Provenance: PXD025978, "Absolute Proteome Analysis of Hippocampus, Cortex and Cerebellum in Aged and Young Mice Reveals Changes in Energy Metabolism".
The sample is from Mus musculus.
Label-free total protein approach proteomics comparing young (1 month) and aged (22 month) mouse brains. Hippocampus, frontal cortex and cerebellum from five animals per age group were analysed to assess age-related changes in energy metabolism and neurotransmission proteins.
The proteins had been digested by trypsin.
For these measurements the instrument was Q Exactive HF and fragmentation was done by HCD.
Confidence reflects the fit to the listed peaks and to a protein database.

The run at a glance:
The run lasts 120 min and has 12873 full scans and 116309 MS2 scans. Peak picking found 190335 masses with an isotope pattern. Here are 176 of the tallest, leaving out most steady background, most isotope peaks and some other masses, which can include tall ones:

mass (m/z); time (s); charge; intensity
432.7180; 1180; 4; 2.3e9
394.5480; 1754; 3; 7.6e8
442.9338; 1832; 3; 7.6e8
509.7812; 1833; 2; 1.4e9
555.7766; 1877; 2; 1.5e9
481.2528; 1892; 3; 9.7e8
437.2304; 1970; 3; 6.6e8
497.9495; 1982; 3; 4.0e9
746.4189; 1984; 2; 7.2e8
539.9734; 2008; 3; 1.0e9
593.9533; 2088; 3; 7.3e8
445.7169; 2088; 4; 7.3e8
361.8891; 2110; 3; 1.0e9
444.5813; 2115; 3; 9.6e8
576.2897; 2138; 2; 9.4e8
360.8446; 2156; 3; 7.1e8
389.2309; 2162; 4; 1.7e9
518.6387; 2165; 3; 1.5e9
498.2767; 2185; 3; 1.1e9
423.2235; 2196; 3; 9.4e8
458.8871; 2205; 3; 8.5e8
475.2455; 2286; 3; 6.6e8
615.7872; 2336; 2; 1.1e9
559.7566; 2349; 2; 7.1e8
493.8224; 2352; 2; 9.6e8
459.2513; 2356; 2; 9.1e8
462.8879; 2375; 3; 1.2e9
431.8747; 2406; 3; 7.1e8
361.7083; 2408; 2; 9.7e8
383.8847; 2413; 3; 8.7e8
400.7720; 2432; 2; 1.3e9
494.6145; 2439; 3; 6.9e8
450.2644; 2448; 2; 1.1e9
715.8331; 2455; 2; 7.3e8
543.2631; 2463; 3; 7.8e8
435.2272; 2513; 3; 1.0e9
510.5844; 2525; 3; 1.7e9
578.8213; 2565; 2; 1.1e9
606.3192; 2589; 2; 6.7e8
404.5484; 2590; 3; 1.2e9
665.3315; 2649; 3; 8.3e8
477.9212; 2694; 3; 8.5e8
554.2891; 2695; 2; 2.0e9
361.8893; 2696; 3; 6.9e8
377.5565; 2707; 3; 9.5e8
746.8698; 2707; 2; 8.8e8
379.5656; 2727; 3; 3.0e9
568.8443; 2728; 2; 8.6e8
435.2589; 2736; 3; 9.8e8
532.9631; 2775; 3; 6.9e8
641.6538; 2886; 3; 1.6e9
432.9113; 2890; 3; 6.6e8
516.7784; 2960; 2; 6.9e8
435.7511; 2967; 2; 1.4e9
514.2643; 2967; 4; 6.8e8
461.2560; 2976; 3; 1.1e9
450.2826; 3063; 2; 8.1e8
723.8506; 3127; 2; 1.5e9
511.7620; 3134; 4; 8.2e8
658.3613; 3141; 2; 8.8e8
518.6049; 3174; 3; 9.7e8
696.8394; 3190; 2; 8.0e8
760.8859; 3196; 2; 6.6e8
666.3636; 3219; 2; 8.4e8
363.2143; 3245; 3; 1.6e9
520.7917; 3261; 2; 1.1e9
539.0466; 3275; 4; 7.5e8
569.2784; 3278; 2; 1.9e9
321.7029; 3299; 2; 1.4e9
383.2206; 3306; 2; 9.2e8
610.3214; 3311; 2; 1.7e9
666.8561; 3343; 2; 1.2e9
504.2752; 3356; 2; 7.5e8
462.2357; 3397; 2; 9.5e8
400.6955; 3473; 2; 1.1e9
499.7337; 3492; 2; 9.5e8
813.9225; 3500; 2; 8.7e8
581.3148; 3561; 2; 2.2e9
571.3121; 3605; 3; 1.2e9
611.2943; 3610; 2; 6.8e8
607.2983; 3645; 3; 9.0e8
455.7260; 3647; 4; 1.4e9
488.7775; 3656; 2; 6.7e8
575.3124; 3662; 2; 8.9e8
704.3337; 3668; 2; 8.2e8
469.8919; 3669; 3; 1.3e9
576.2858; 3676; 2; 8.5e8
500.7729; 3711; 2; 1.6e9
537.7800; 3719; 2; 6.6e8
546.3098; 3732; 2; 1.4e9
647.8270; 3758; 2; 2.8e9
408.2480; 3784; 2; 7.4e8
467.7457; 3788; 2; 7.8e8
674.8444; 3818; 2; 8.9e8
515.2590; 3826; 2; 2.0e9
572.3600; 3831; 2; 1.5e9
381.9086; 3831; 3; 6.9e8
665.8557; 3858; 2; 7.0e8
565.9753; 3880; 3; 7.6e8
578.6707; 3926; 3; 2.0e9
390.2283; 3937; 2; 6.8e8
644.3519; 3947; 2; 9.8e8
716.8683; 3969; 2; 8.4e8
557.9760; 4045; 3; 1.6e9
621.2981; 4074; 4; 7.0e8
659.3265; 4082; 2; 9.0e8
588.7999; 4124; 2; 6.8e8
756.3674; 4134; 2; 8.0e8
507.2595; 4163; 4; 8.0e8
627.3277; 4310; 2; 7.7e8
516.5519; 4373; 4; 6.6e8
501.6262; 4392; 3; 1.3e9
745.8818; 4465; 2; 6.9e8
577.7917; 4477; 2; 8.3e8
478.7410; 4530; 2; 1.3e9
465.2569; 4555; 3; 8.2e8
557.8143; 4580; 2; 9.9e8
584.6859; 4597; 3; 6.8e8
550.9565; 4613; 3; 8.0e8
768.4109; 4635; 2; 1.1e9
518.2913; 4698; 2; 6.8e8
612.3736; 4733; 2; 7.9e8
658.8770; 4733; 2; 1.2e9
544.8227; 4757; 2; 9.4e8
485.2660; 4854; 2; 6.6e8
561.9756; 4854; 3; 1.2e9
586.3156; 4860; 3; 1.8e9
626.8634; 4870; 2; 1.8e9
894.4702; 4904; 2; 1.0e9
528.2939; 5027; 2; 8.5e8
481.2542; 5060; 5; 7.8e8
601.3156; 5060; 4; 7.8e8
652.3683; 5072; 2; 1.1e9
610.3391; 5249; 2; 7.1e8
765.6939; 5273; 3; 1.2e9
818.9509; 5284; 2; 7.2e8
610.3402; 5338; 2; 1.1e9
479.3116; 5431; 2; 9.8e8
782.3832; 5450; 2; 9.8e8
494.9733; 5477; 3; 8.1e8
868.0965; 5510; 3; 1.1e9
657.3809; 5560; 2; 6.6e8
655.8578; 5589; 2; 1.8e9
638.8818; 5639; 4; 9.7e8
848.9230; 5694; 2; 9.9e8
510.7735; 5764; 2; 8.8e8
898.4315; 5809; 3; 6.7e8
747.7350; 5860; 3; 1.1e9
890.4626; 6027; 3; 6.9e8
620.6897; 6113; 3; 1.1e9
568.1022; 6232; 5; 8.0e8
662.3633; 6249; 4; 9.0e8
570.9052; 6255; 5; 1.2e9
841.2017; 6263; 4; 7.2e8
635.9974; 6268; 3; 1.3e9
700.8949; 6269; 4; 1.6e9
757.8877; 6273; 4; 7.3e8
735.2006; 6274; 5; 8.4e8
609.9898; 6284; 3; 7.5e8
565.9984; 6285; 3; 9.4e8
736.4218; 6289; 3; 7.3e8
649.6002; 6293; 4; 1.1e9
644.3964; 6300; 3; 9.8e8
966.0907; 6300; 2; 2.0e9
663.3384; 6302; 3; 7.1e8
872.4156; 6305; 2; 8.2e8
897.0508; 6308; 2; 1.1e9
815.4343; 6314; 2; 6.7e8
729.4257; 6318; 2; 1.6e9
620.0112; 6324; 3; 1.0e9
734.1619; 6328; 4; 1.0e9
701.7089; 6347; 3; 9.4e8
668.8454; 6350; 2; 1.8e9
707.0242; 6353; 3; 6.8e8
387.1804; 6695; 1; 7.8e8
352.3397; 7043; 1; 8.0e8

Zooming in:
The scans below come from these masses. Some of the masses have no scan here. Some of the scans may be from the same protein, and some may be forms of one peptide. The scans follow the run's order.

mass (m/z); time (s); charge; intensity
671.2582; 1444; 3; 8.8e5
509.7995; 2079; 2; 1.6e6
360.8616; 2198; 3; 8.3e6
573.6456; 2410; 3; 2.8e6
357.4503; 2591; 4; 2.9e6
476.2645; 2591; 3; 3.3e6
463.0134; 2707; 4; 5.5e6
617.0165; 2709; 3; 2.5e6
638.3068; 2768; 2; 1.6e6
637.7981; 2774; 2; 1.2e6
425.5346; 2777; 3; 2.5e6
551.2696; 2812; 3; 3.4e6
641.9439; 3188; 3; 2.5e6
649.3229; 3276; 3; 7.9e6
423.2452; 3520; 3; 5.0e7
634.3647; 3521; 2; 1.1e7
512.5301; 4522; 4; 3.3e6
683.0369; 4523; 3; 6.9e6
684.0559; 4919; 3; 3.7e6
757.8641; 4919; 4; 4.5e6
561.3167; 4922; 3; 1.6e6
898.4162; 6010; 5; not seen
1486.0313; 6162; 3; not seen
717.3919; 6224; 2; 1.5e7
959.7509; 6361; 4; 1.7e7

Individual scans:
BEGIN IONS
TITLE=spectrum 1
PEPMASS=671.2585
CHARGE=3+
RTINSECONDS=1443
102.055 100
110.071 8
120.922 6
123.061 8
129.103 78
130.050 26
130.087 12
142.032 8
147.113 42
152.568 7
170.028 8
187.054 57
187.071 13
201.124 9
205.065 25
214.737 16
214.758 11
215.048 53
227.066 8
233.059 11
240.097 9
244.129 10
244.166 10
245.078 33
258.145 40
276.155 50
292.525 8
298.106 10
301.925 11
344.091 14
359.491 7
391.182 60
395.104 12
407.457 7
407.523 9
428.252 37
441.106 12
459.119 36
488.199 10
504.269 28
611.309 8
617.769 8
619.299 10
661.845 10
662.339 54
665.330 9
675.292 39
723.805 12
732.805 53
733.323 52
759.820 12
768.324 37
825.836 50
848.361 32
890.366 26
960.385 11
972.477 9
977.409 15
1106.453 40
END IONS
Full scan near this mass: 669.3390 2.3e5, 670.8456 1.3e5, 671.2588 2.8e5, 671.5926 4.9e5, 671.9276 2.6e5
Peptide call: ECEDADDKEEDNDIDEK - 0.99
Ion assignments:
- a(1), 102.055
- y(1)-H2O, 129.103
- y(1)-NH3, 130.087
- y(1), 147.113
- int(DA), 187.071
- a(2), 205.065
- b(2)-H2O, 215.048
- int(ED-H2O), 227.066
- b(2), 233.059
- int(DK), 244.129
- int(ED), 245.078
- y(2)-H2O, 258.145
- y(2), 276.155
- b(3)-H2O, 344.091
- y(3), 391.182
- b(4)-H2O, 459.119
- int(DDKE), 488.199
- y(4), 504.269
- y(10)^2+, 617.769
- y(5), 619.299
- y(11)^2+, 675.292
- y(12)-H2O^2+, 723.805
- y(12)^2+, 732.805
- y(13)-NH3^2+, 759.820
- y(13)^2+, 768.324
- y(14)^2+, 825.836
- y(7), 848.361
- y(15)^2+, 890.366
- y(8)-NH3, 960.385
- y(8), 977.409
- y(9), 1106.453

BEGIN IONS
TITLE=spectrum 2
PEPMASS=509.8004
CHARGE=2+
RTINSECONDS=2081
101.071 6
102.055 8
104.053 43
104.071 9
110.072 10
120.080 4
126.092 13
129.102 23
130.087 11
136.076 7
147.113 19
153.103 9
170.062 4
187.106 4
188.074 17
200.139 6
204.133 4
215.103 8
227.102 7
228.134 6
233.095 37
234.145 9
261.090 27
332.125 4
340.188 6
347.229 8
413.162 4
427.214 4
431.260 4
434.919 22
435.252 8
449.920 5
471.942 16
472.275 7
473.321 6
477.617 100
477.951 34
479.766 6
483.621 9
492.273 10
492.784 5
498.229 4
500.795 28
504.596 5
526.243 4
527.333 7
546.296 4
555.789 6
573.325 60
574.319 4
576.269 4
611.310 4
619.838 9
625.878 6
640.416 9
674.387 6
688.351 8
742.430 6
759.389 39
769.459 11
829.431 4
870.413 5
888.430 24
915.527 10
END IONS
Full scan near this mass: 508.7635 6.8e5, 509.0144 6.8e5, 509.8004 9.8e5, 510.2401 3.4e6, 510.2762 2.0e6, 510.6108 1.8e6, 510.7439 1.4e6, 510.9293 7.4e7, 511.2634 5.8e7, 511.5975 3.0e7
Peptide call: no peptide assigned

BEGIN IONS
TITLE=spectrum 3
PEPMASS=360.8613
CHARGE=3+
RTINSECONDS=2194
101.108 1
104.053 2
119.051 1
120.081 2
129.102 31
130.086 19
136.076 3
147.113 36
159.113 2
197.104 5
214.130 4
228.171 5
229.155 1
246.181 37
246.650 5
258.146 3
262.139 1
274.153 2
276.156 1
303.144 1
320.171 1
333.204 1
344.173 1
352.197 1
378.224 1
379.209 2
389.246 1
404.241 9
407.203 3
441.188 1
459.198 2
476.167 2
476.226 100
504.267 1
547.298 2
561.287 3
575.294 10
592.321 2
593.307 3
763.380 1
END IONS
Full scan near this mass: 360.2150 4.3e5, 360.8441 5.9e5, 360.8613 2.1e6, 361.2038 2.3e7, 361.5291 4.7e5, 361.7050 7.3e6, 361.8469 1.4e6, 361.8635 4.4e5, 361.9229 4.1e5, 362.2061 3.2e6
Peptide call: YRSLGDLEK - 0.99
Ion assignments:
- immonium K, 101.108
- y(1)-H2O, 129.102
- y(1)-NH3, 130.086
- immonium Y, 136.076
- y(1), 147.113
- y(2)-H2O, 258.146
- y(2), 276.156
- b(2)-NH3, 303.144
- b(2), 320.171
- a(3), 379.209
- b(3), 407.203
- y(4), 504.267
- y(5), 561.287

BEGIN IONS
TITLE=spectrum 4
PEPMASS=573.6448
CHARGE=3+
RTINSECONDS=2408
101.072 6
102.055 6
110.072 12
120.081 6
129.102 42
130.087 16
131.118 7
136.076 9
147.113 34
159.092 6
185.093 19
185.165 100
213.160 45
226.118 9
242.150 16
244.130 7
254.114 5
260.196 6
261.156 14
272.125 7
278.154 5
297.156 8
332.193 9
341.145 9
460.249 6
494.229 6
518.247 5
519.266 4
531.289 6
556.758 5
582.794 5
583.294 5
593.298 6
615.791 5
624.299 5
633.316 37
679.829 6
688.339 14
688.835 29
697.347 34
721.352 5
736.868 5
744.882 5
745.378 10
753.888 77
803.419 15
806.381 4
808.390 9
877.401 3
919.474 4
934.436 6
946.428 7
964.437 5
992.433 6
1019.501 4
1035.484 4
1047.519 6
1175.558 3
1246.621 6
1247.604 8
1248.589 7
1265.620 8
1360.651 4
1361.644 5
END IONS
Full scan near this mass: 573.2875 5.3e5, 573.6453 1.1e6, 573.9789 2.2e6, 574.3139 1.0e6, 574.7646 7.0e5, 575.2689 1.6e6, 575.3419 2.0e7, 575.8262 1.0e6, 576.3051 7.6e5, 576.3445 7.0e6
Peptide call: LVIQTQGRAYEQANK - 0.99
Ion assignments:
- immonium Q, 101.072
- immonium E, 102.055
- y(1)-H2O, 129.102
- y(1)-NH3, 130.087
- immonium Y, 136.076
- y(1), 147.113
- a(2), 185.165
- b(2), 213.160
- int(IQ), 242.150
- y(2)-NH3, 244.130
- y(2), 261.156
- y(3), 332.193
- y(4), 460.249
- y(10)^2+, 582.794
- y(10)^2+ isotope, 583.294
- y(11)^2+, 633.316
- y(12)-H2O^2+, 688.339
- y(12)-NH3^2+, 688.835
- y(12)^2+, 697.347
- y(13)-H2O^2+, 744.882
- y(13)-NH3^2+, 745.378
- y(13)^2+, 753.888
- y(14)^2+, 803.419
- y(9)-NH3, 1019.501
- y(11)-H2O, 1247.604
- y(11)-NH3, 1248.589
- y(11), 1265.620

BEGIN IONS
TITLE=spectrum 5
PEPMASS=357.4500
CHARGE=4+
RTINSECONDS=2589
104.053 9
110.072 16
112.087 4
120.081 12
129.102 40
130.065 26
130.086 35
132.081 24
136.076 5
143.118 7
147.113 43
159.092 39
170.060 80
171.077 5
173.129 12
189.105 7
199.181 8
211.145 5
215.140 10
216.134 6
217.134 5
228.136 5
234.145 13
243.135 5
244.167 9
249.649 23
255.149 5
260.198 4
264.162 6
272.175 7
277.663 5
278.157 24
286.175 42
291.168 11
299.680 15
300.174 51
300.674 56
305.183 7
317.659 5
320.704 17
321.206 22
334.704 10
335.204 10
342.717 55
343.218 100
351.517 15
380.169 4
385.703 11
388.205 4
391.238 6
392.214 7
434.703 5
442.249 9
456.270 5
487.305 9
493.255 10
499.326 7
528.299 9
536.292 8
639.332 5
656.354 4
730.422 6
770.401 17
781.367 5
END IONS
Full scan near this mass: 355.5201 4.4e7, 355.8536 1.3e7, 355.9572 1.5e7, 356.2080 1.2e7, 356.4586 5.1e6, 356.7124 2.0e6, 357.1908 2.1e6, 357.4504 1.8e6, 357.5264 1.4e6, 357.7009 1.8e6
Peptide call: IELHRVWTSASK - 0.99
Ion assignments:
- immonium H, 110.072
- immonium R-NH3, 112.087
- y(1)-H2O, 129.102
- y(1)-NH3, 130.086
- y(1), 147.113
- immonium W, 159.092
- a(2), 215.140
- y(2)-H2O, 216.134
- b(5)^3+, 217.134
- y(2), 234.145
- b(2), 243.135
- y(3), 305.183
- y(4), 392.214
- y(5), 493.255
- y(9)^2+, 536.292
Another precursor seems to contribute: WINQHLMK (3+), giving y(3) 391.238, y(4) 528.299, y(5) 656.354, y(6) 770.401

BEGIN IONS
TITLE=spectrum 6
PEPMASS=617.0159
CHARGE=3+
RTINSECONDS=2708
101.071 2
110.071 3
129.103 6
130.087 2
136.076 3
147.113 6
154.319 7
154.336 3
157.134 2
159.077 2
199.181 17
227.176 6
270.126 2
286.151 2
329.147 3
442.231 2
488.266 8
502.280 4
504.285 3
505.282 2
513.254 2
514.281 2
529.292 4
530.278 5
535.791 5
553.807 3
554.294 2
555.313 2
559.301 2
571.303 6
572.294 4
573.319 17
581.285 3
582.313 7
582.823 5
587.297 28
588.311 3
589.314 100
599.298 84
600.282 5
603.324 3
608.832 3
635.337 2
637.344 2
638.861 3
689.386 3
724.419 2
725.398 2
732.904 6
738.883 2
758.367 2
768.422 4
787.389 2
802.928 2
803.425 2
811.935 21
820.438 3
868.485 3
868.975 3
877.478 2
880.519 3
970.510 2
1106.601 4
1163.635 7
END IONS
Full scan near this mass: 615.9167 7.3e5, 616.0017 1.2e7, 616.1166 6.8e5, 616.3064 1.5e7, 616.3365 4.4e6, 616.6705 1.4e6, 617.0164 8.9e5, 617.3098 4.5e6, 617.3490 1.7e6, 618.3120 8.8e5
Peptide call: ILSASTIGPEGVHQRGVK - 0.99
Ion assignments:
- immonium Q, 101.071
- immonium H, 110.071
- y(1)-H2O, 129.103
- y(1)-NH3, 130.087
- y(1), 147.113
- a(2), 199.181
- b(2), 227.176
- y(9)^2+, 505.282
- y(10)^2+, 553.807
- b(6)-H2O, 555.313
- b(6), 573.319
- y(11)^2+, 582.313
- y(12)^2+, 638.861
- y(13)^2+, 689.386
- y(6), 724.419
- y(14)^2+, 732.904
- y(15)^2+, 768.422
- y(16)-H2O^2+, 802.928
- y(16)-NH3^2+, 803.425
- y(16)^2+, 811.935
- y(17)^2+, 868.485
- y(8), 880.519
- y(10), 1106.601
- y(11), 1163.635

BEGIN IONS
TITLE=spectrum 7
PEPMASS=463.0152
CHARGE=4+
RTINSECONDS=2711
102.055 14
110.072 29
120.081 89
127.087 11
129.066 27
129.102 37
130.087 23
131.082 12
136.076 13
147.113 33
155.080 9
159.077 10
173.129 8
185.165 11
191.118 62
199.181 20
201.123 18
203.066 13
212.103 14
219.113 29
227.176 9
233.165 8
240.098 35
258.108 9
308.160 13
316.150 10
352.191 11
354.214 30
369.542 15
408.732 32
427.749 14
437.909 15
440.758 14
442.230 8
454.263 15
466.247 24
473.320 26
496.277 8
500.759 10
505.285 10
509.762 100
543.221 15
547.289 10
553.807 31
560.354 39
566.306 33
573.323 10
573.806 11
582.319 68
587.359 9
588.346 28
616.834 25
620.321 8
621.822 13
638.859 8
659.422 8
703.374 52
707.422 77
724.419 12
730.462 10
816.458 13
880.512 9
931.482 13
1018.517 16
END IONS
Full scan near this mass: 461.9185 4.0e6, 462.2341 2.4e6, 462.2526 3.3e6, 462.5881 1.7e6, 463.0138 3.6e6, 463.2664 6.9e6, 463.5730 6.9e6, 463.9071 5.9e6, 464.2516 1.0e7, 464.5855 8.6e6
Same neutral mass as scan 6, at another charge and at about the same time. The peaks in common include scan 6's b(6), y(1), y(6), y(8), y(9)^2+, y(10)^2+, y(11)^2+ and y(12)^2+.
Peptide call: ILSASTIGPEGVHQRGVK - 0.99
Ion assignments:
- immonium E, 102.055
- immonium H, 110.072
- y(1)-H2O, 129.102
- y(1)-NH3, 130.087
- y(1), 147.113
- a(2), 199.181
- b(2), 227.176
- y(10)^3+, 369.542
- y(8)^2+, 440.758
- b(5)-H2O, 454.263
- y(9)-H2O^2+, 496.277
- y(9)^2+, 505.285
- y(10)^2+, 553.807
- b(6), 573.323
- y(11)-NH3^2+, 573.806
- y(11)^2+, 582.319
- y(5), 587.359
- y(12)^2+, 638.859
- y(6), 724.419
- y(8), 880.512
Another precursor seems to contribute: EQISDIDDAVRK (3+), giving b(2) 258.108, y(4) 473.320, y(5) 588.346, y(6) 703.374, y(7) 816.458, y(8) 931.482, y(9) 1018.517

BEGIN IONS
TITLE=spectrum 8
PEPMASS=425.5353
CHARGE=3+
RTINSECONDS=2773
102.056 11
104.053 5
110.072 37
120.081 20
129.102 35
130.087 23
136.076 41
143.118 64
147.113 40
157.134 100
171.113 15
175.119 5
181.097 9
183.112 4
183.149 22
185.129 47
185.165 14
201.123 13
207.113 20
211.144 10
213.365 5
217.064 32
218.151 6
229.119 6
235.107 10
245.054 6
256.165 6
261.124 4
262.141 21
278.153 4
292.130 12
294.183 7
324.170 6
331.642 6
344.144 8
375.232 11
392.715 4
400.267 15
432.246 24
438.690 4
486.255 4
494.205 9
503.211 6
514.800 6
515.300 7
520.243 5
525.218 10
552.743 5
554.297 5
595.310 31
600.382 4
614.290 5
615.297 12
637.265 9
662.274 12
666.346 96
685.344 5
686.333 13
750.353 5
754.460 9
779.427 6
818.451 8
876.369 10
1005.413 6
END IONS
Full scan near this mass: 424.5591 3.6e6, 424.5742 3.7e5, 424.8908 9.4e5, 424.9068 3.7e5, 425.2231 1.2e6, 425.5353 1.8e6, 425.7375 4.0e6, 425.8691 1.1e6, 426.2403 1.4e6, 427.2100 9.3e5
Peptide call: GIVEDVHCGSMK - 0.99
Ion assignments:
- immonium E, 102.056
- immonium M, 104.053
- immonium H, 110.072
- y(1)-H2O, 129.102
- y(1)-NH3, 130.087
- a(2), 143.118
- y(1), 147.113
- b(2), 171.113
- y(2)-NH3, 261.124
- y(2), 278.153
- y(6)^2+, 331.642
- int(VED), 344.144
- y(8)^2+, 438.690
- y(9)-H2O^2+, 494.205
- y(9)^2+, 503.211
- y(5), 525.218
- y(10)^2+, 552.743
- b(6)-H2O, 595.310
- y(6), 662.274
- y(8), 876.369
- y(9), 1005.413

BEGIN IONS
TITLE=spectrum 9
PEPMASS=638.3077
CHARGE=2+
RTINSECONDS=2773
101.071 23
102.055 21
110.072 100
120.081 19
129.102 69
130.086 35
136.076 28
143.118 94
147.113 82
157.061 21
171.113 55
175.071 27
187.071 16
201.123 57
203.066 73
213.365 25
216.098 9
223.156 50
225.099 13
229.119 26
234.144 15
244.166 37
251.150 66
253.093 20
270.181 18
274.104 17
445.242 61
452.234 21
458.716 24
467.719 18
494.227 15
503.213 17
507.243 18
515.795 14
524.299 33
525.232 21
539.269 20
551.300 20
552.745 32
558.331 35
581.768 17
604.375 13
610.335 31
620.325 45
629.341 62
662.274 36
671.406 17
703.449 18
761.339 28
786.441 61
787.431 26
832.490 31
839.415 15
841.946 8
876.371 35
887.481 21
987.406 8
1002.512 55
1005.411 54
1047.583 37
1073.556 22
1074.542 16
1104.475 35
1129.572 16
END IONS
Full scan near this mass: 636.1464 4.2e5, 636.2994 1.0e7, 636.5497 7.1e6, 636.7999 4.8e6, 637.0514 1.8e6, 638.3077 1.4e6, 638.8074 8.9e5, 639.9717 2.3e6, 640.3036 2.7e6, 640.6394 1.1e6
Peptide call: GIVEDVHCGSMK as its M+1 isotope - 0.90
Ion assignments:
- immonium E, 102.055
- immonium H, 110.072
- y(1)-H2O, 129.102
- y(1)-NH3, 130.086
- a(2), 143.118
- y(1), 147.113
- b(2), 171.113
- b(3), 270.181
- y(9)^2+, 503.213
- y(10)^2+, 552.745
- y(6), 662.274
- y(7), 761.339
- y(8), 876.371
- y(9)-H2O, 987.406
- y(9), 1005.411
- y(10), 1104.475

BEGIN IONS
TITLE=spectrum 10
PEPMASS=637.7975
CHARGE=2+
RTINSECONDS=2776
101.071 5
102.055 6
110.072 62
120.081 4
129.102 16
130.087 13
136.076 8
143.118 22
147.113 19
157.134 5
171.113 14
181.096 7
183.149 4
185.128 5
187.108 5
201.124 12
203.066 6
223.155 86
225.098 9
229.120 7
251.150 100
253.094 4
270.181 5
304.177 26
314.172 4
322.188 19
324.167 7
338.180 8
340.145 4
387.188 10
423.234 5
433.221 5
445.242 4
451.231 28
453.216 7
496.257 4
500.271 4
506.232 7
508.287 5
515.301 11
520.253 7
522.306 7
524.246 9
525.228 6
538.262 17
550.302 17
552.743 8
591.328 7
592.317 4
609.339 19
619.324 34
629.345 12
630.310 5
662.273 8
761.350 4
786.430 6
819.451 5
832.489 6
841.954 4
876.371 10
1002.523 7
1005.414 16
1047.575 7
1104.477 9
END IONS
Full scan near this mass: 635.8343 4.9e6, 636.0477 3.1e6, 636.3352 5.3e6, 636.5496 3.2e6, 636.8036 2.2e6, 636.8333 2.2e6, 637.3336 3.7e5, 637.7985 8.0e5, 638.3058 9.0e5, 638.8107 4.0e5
Same neutral mass as scan 8, in a different charge state and at about the same time. Recurring here: scan 8's b(2), y(1), y(6), y(8), y(9) and y(10)^2+.
Peptide call: GIVEDVHCGSMK - 0.99
Ion assignments:
- immonium E, 102.055
- immonium H, 110.072
- y(1)-H2O, 129.102
- y(1)-NH3, 130.087
- a(2), 143.118
- y(1), 147.113
- b(2), 171.113
- b(3), 270.181
- int(VHC), 340.145
- y(10)^2+, 552.743
- y(6), 662.273
- y(7), 761.350
- y(8), 876.371
- y(9), 1005.414
- y(10), 1104.477

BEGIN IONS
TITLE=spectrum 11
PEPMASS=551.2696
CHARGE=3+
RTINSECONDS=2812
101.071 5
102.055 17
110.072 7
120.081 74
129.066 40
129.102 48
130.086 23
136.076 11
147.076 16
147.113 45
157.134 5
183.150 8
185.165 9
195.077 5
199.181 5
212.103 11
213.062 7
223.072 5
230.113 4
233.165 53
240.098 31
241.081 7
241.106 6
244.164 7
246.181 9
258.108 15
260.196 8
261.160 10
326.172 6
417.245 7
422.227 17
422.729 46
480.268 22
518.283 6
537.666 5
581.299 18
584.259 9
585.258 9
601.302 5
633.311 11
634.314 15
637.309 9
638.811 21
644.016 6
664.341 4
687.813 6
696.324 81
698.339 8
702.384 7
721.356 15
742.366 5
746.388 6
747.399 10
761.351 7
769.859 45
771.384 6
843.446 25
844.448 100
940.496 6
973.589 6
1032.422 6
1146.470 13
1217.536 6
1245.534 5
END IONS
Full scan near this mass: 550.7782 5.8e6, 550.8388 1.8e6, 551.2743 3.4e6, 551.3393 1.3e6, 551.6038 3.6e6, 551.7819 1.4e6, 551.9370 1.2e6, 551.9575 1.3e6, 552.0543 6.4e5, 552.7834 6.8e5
Peptide call: LFDDSDERGTVGNVK - 0.99
Ion assignments:
- immonium E, 102.055
- immonium F, 120.081
- y(1)-H2O, 129.102
- y(1)-NH3, 130.086
- y(1), 147.113
- a(2), 233.165
- y(2), 246.181
- b(2), 261.160
- y(4), 417.245
- y(9)^2+, 480.268
- y(11)^2+, 581.299
- y(12)^2+, 638.811
- y(13)-NH3^2+, 687.813
- y(13)^2+, 696.324
- y(14)-NH3^2+, 761.351
- y(14)^2+, 769.859
- b(11)-H2O, 1217.536

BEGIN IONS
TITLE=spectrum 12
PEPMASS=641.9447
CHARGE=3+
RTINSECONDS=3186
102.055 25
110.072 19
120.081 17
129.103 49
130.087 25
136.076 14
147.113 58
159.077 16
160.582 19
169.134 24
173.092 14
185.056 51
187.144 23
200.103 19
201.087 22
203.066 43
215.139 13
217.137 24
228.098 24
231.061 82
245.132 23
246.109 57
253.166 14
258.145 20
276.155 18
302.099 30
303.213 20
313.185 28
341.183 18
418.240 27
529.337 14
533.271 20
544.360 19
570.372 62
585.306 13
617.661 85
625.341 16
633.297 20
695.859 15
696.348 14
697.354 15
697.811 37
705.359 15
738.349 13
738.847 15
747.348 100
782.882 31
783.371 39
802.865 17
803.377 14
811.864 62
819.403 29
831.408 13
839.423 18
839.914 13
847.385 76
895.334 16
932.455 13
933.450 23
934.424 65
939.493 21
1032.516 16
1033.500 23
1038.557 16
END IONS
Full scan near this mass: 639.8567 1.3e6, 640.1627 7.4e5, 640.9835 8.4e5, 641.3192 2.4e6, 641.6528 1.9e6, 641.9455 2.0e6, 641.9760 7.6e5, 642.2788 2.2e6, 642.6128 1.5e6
Peptide call: DDAEVERLTCEEEEEK - 0.99
Ion assignments:
- immonium E, 102.055
- y(1)-H2O, 129.103
- y(1)-NH3, 130.087
- y(1), 147.113
- a(2), 203.066
- b(2), 231.061
- y(2)-H2O, 258.145
- y(2), 276.155
- b(3), 302.099
- y(11)^2+, 697.811
- y(12)^2+, 747.348
- y(13)-H2O^2+, 802.865
- y(13)^2+, 811.864
- y(14)^2+, 847.385
- y(7), 895.334

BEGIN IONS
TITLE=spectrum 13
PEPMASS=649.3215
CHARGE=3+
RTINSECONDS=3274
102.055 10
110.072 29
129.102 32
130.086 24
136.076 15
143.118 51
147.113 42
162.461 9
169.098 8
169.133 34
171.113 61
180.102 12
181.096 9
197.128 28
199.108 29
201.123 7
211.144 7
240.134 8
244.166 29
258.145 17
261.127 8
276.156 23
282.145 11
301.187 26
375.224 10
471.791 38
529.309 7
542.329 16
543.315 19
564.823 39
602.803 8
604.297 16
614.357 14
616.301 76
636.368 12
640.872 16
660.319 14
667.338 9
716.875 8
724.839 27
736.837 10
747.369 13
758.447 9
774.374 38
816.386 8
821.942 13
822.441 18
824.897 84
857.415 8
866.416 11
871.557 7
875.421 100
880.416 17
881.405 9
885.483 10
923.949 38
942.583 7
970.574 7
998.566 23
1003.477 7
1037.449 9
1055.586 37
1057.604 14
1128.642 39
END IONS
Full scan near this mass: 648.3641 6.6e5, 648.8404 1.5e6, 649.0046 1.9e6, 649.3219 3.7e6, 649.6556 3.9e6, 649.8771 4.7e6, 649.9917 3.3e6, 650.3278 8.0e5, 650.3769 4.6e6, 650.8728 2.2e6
Peptide call: VPTTVEDRVSDCTPAVEK - 0.99
Ion assignments:
- immonium E, 102.055
- y(1)-H2O, 129.102
- y(1)-NH3, 130.086
- y(1), 147.113
- a(2), 169.133
- b(2), 197.128
- y(2)-H2O, 258.145
- y(2), 276.156
- y(3), 375.224
- y(5), 543.315
- y(11)^2+, 602.803
- y(17)^3+, 616.301
- y(12)^2+, 660.319
- y(13)^2+, 724.839
- y(7), 747.369
- y(14)^2+, 774.374
- y(15)-NH3^2+, 816.386
- y(15)^2+, 824.897
- y(16)-H2O^2+, 866.416
- y(16)^2+, 875.421
- y(17)^2+, 923.949

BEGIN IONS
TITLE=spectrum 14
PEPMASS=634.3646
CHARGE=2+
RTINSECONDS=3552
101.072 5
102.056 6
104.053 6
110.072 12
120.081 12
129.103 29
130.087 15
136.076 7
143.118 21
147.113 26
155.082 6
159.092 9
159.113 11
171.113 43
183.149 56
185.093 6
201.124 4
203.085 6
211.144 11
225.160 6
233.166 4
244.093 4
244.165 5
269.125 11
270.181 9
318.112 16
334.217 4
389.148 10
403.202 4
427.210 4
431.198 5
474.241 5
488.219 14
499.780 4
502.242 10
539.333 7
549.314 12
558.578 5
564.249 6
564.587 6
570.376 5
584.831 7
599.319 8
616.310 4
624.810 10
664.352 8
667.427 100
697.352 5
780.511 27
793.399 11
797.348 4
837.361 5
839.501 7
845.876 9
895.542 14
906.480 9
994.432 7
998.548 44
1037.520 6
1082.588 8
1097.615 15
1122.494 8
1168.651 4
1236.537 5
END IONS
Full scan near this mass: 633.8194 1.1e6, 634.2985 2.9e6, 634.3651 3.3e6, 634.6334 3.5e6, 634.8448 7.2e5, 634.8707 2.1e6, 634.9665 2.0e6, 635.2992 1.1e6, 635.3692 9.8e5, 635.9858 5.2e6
Peptide call: VAVCDIPPRGLK - 0.99
Ion assignments:
- y(1)-H2O, 129.103
- y(1)-NH3, 130.087
- a(2), 143.118
- y(1), 147.113
- b(2), 171.113
- int(IP-CO), 183.149
- int(VC), 203.085
- int(IP), 211.144
- b(3), 270.181
- int(VCD), 318.112
- y(6)^2+, 334.217
- int(AVCD), 389.148
- int(VCDI), 431.198
- b(5), 488.219
- y(9)^2+, 499.780
- y(10)^2+, 549.314
- y(5), 570.376
- y(11)^2+, 584.831
- y(6), 667.427
- y(7), 780.511
- y(8), 895.542
- y(9), 998.548
- y(10), 1097.615
- y(11), 1168.651

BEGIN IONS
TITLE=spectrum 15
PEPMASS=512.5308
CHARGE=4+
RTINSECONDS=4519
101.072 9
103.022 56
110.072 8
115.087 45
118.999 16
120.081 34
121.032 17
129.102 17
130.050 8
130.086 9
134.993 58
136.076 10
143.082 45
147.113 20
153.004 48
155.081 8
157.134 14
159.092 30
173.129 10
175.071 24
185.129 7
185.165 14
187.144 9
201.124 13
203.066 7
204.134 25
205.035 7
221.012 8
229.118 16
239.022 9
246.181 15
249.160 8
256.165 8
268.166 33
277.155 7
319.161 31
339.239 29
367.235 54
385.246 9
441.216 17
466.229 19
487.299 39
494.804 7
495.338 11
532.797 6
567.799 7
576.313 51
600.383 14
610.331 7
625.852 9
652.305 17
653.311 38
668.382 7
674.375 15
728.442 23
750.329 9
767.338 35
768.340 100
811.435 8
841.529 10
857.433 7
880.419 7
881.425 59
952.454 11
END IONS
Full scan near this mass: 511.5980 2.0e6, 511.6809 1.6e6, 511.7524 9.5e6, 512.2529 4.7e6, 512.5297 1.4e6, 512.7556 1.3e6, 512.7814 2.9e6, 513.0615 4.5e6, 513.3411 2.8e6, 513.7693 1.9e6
Peptide call: DSSGRQLSEVFIQLPSRK - 0.90
Ion assignments:
- immonium Q, 101.072
- immonium F, 120.081
- y(1)-H2O, 129.102
- y(1)-NH3, 130.086
- y(1), 147.113
- a(2), 175.071
- b(2), 203.066
- y(4), 487.299
- y(8)^2+, 494.804
- y(5), 600.383
- y(6), 728.442
- y(7), 841.529

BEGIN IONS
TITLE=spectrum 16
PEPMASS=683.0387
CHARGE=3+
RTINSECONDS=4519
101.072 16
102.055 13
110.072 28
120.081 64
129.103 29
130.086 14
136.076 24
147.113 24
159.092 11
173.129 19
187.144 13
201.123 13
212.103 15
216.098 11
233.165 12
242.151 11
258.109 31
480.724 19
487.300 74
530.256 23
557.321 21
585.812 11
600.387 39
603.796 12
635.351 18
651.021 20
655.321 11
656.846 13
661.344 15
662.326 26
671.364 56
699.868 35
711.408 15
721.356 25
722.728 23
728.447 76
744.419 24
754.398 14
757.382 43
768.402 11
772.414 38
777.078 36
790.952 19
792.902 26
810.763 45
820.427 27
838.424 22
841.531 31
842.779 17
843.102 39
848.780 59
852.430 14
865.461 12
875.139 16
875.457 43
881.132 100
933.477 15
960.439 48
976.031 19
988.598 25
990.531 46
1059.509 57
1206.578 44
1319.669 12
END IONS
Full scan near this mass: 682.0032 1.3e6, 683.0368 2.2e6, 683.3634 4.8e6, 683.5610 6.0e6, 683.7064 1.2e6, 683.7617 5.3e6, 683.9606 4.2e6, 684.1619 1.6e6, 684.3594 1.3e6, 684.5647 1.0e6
The same neutral mass as scan 15, at another charge and at about the same time. Recurring here: scan 15's y(1), y(4), y(5), y(6) and y(7).
Peptide call: DSSGRQLSEVFIQLPSRK - 0.90
Ion assignments:
- immonium Q, 101.072
- immonium E, 102.055
- immonium F, 120.081
- y(1)-H2O, 129.103
- y(1)-NH3, 130.086
- y(1), 147.113
- b(9)^2+, 480.724
- y(4), 487.300
- b(10)^2+, 530.256
- y(5), 600.387
- b(11)^2+, 603.796
- y(6)-NH3, 711.408
- y(6), 728.447
- b(15)-H2O^2+, 820.427
- y(7), 841.531
- b(9), 960.439
- y(8), 988.598
- b(10), 1059.509
- b(11), 1206.578
- b(12), 1319.669

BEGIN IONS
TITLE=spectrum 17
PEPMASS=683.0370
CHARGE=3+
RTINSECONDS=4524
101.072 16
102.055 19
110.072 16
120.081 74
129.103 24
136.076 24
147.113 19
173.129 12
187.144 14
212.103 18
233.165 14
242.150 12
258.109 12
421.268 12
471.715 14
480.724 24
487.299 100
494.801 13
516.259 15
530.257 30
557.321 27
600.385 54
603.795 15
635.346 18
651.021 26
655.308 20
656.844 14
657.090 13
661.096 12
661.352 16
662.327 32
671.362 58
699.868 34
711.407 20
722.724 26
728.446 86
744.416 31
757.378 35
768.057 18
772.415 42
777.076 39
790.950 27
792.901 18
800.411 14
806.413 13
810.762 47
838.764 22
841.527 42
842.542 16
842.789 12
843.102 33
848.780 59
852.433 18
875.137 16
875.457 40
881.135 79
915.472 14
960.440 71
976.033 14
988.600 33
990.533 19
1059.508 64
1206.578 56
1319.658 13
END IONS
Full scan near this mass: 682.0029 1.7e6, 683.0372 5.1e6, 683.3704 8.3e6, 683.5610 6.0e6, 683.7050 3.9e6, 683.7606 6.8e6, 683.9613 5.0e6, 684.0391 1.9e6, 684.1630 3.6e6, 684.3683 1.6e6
The same neutral mass as scan 15, in a different charge state and at about the same time. Recurring here: scan 15's y(1), y(4), y(5), y(6), y(7) and y(8)^2+.
Peptide call: DSSGRQLSEVFIQLPSRK - 0.90
Ion assignments:
- immonium Q, 101.072
- immonium E, 102.055
- immonium F, 120.081
- y(1)-H2O, 129.103
- y(1), 147.113
- y(7)^2+, 421.268
- b(9)-H2O^2+, 471.715
- b(9)^2+, 480.724
- y(4), 487.299
- y(8)^2+, 494.801
- b(10)^2+, 530.257
- y(5), 600.385
- b(11)^2+, 603.795
- y(6), 728.446
- y(7), 841.527
- b(9), 960.440
- y(8), 988.600
- b(10), 1059.508
- b(11), 1206.578
- b(12), 1319.658

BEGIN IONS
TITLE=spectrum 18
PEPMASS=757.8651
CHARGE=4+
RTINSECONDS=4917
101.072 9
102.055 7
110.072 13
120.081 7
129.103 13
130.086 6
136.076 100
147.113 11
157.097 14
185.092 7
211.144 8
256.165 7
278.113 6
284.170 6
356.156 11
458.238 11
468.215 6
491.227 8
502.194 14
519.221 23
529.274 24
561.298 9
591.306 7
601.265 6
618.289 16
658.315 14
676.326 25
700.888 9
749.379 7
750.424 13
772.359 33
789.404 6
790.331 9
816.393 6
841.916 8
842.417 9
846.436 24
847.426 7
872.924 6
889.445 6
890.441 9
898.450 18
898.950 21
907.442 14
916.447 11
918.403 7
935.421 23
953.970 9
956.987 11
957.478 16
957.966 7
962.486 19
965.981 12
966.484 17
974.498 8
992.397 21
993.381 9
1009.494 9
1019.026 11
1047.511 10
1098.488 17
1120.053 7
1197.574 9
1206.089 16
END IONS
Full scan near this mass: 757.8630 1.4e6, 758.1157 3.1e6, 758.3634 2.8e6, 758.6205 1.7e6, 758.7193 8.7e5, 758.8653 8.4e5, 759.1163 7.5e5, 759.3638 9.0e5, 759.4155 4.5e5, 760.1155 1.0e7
Peptide call: PSGNYVGDSDLQLERISVYYNEASSHK - 0.99
Ion assignments:
- immonium Q, 101.072
- immonium E, 102.055
- immonium H, 110.072
- y(1)-H2O, 129.103
- y(1)-NH3, 130.086
- immonium Y, 136.076
- y(1), 147.113
- a(2), 157.097
- b(2), 185.092
- int(NY), 278.113
- y(2), 284.170
- b(4), 356.156
- y(4), 458.238
- y(8)^2+, 468.215
- a(5), 491.227
- b(5)-NH3, 502.194
- b(5), 519.221
- y(5), 529.274
- b(6)-NH3, 601.265
- b(6), 618.289
- y(6), 658.315
- y(7), 772.359
- b(8), 790.331
- b(15)^2+, 816.393
- y(14)^2+, 841.916
- y(14)^2+ isotope, 842.417
- b(16)^2+, 872.924
- y(15)-H2O^2+, 889.445
- y(15)^2+, 898.450
- y(15)^2+ isotope, 898.950
- b(17)-H2O^2+, 907.442
- b(17)^2+, 916.447
- y(8)-NH3, 918.403
- y(8), 935.421
- y(16)-NH3^2+, 953.970
- y(16)^2+, 962.486
- b(18)^2+, 965.981
- b(18)^2+ isotope, 966.484
- b(10), 992.397
- y(17)^2+, 1019.026
- b(19)^2+, 1047.511
- y(9), 1098.488
- y(19)^2+, 1120.053
- y(21)^2+, 1206.089

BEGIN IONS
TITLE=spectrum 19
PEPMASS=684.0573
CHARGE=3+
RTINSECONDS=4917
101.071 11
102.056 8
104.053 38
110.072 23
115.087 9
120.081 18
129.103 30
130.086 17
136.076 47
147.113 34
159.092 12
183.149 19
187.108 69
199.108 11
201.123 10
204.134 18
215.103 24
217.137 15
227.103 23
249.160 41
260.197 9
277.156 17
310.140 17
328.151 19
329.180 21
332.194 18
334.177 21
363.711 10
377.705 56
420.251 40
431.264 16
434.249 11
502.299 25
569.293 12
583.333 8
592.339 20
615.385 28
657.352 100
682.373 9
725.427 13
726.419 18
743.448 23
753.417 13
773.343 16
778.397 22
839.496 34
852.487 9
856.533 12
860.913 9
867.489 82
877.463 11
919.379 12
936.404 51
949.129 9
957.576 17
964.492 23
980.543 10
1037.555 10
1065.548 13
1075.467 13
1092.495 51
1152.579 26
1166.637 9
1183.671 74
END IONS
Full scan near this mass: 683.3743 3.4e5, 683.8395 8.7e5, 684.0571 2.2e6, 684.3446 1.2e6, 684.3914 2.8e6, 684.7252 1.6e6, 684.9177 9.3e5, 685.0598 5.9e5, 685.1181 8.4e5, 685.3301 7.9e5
Peptide call: MLARGQPLPETLQLAVQGK - 0.99
Ion assignments:
- immonium Q, 101.071
- immonium E, 102.056
- immonium M, 104.053
- y(1)-H2O, 129.103
- y(1)-NH3, 130.086
- y(1), 147.113
- y(2)-NH3, 187.108
- int(PE-CO), 199.108
- y(2), 204.134
- a(2), 217.137
- int(PE), 227.103
- int(PET-H2O), 310.140
- int(PET), 328.151
- b(6)^2+, 329.180
- y(3), 332.194
- y(7)-NH3^2+, 363.711
- b(7)^2+, 377.705
- y(8)-NH3^2+, 420.251
- y(4), 431.264
- b(8)^2+, 434.249
- y(5), 502.299
- int(PETLQ), 569.293
- y(11)-H2O^2+, 583.333
- y(11)^2+, 592.339
- y(6), 615.385
- b(6), 657.352
- y(7)-NH3, 726.419
- y(7), 743.448
- y(8)-NH3, 839.496
- y(8), 856.533
- b(8), 867.489
- y(9), 957.576
- y(11)-NH3, 1166.637
- y(11), 1183.671
Another precursor seems to contribute: LYGVYCFRAYN (2+), giving b(2) 277.156, b(3) 334.177, y(6) 773.343, y(7) 936.404, y(9) 1092.495

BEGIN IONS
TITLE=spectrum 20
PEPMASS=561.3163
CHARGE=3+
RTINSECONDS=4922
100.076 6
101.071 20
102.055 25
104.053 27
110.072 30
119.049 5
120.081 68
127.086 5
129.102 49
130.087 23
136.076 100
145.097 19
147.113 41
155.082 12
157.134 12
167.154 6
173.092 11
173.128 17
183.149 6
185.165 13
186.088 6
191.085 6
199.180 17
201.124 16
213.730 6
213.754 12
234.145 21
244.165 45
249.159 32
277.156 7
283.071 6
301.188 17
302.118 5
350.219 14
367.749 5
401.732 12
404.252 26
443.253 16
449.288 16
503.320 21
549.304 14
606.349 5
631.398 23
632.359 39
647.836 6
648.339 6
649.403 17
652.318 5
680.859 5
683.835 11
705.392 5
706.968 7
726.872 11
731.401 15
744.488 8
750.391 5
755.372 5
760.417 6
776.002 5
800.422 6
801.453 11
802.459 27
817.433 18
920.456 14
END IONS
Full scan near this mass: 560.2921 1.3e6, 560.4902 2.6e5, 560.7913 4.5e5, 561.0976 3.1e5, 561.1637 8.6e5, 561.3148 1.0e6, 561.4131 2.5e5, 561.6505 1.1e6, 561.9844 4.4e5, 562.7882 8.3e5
Peptide call: LVHVLSLCGQEVGLSK - 0.99
Ion assignments:
- immonium Q, 101.071
- immonium E, 102.055
- immonium H, 110.072
- y(1)-H2O, 129.102
- y(1)-NH3, 130.087
- y(1), 147.113
- a(2), 185.165
- y(2), 234.145
- b(3), 350.219
- y(4), 404.252
- b(4), 449.288
- y(5), 503.320
- b(6)-H2O, 631.398
- y(6), 632.359
- b(6), 649.403
- y(14)-NH3^2+, 726.872
- b(7)-H2O, 744.488
- y(7), 760.417
- y(8)-NH3, 800.422
- y(8), 817.433
- y(9), 920.456

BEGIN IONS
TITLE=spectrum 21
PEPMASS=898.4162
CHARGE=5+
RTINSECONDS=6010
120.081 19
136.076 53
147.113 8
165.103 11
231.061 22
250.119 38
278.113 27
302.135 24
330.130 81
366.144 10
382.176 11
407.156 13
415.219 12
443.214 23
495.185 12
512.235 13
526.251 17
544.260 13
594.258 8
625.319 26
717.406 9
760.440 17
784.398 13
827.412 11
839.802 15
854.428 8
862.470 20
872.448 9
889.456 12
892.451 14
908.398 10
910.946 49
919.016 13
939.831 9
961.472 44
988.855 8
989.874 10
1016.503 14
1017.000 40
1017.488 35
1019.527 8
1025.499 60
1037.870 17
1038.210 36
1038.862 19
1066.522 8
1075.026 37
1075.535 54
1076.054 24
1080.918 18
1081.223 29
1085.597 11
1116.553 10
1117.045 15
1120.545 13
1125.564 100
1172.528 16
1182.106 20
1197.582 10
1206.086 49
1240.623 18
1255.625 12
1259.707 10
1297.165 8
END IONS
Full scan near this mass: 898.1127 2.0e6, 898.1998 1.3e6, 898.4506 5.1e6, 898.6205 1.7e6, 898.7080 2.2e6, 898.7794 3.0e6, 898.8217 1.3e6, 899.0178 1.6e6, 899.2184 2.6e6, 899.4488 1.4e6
Peptide call: FW[+31.9898]EVISDEHGIDPSGNYVGDSDLQLERISVYYNEASSHK - 0.40 / other - 0.60
Ion assignments:
- immonium F, 120.081
- immonium Y, 136.076
- y(1), 147.113
- b(2), 366.144
- b(3), 495.185
- b(4), 594.258
- y(15)-H2O^2+, 889.456
- b(16)^2+, 908.398
- y(21)-NH3^2+, 1197.582
- y(21)^2+, 1206.086
- y(22)^2+, 1255.625

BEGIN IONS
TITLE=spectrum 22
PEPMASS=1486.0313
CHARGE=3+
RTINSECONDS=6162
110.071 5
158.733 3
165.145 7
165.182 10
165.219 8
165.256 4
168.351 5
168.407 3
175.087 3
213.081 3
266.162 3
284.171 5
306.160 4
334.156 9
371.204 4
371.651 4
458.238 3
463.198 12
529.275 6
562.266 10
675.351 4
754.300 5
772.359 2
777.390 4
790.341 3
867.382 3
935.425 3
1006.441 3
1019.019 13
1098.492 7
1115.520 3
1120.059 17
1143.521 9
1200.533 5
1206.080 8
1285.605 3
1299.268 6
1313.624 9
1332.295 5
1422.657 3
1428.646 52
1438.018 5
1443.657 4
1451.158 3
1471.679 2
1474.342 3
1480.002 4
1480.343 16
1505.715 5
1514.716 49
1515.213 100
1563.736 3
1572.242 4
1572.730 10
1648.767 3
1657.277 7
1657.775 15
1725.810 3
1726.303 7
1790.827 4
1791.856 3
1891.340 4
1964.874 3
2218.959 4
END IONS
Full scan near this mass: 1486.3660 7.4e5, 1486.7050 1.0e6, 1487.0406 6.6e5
Compared with scan 18, the neutral mass is about 1427.64 Da heavier. Shared peaks include scan 18's y(4), y(5), y(7), y(8), y(9), y(17)^2+, y(19)^2+ and y(21)^2+.
Peptide call: FWEVISDEHGIDPSGNYVGDSDLQLERISVYYNEASSHK - 0.99
Ion assignments:
- immonium H, 110.071
- y(2)-H2O, 266.162
- y(2), 284.171
- a(2), 306.160
- b(2), 334.156
- y(3), 371.204
- y(4), 458.238
- b(3), 463.198
- y(5), 529.275
- b(4), 562.266
- b(5), 675.351
- y(7), 772.359
- y(13)^2+, 777.390
- y(8), 935.425
- b(8), 1006.441
- y(17)^2+, 1019.019
- y(9), 1098.492
- a(9), 1115.520
- y(19)^2+, 1120.059
- b(9), 1143.521
- b(10), 1200.533
- y(21)^2+, 1206.080
- b(11), 1313.624
- y(25)^2+, 1422.657
- b(12), 1428.646
- b(26)-NH3^2+, 1443.657
- p-H2O^3+, 1480.002
- p-NH3^3+, 1480.343
- y(27)-H2O^2+, 1505.715
- y(27)^2+, 1514.716
- y(27)^2+ isotope, 1515.213
- y(28)-NH3^2+, 1563.736
- y(28)^2+, 1572.242
- y(28)^2+ isotope, 1572.730
- y(30)-NH3^2+, 1648.767
- y(30)^2+, 1657.277
- y(30)^2+ isotope, 1657.775
- y(31)^2+, 1725.810
- y(31)^2+ isotope, 1726.303
- y(34)^2+, 1891.340

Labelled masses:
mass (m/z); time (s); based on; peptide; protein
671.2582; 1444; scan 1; ECEDADDKEEDNDIDEK; Htatsf1
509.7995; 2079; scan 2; not assigned; -
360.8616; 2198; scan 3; YRSLGDLEK; Smarca2
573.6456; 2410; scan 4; LVIQTQGRAYEQANK; Fry
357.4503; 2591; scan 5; IELHRVWTSASK; Fry
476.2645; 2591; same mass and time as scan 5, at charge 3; IELHRVWTSASK; Fry
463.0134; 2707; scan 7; ILSASTIGPEGVHQRGVK; Pakap
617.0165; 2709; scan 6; ILSASTIGPEGVHQRGVK; Pakap
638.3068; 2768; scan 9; GIVEDVHCGSMK as its M+1 isotope; Smarca2
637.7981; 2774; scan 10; GIVEDVHCGSMK; Smarca2
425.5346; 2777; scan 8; GIVEDVHCGSMK; Smarca2
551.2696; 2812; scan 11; LFDDSDERGTVGNVK; Htatsf1
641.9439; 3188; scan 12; DDAEVERLTCEEEEEK; Smarca2 (or a close relative)
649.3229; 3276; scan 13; VPTTVEDRVSDCTPAVEK; Gorasp2
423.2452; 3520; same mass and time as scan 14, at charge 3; VAVCDIPPRGLK; Tubb3 (or a close relative)
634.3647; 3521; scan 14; VAVCDIPPRGLK; Tubb3 (or a close relative)
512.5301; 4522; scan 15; DSSGRQLSEVFIQLPSRK; Smarca2 (or a close relative)
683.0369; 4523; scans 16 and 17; DSSGRQLSEVFIQLPSRK; Smarca2 (or a close relative)
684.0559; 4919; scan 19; MLARGQPLPETLQLAVQGK; Smarca2
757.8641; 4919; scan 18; PSGNYVGDSDLQLERISVYYNEASSHK; Tubb3
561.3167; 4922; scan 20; LVHVLSLCGQEVGLSK; Fry
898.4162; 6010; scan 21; FW[+31.9898]EVISDEHGIDPSGNYVGDSDLQLERISVYYNEASSHK (only a guess); Tubb3, if the peptide is right
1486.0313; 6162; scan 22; FWEVISDEHGIDPSGNYVGDSDLQLERISVYYNEASSHK; Tubb3
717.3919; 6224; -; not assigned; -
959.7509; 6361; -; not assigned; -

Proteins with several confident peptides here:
- Scans 1 and 11: 2 peptides of 17S U2 SnRNP complex component HTATSF1 (Htatsf1, Q8BGC0). These scans cover residues 658-674 and 720-734 of its 757 residues.
- Scans 3, 8, 9, 10, 12, 15, 16, 17 and 19: 5 peptides of SWI/SNF-related matrix-associated actin-dependent regulator of chromatin subfamily A member 2 (Smarca2, Q6DIC0). These scans cover residues 84-95, 185-203, 1292-1307, 1404-1421 and 1448-1456 of its 1577 residues. 2 of the peptides could also come from a close relative.
- Scans 4, 5 and 20: 3 peptides of Protein furry homolog (Fry, E9Q8I9). These scans cover residues 698-712, 2318-2329 and 2405-2420 of its 3020 residues.
- Scans 14, 18 and 22: 3 peptides of Tubulin beta-3 chain (Tubb3, Q9ERD7). These scans cover residues 20-58 and 351-362 of its 450 residues. 1 of the peptides could also come from a close relative. Scan 21 may belong here too.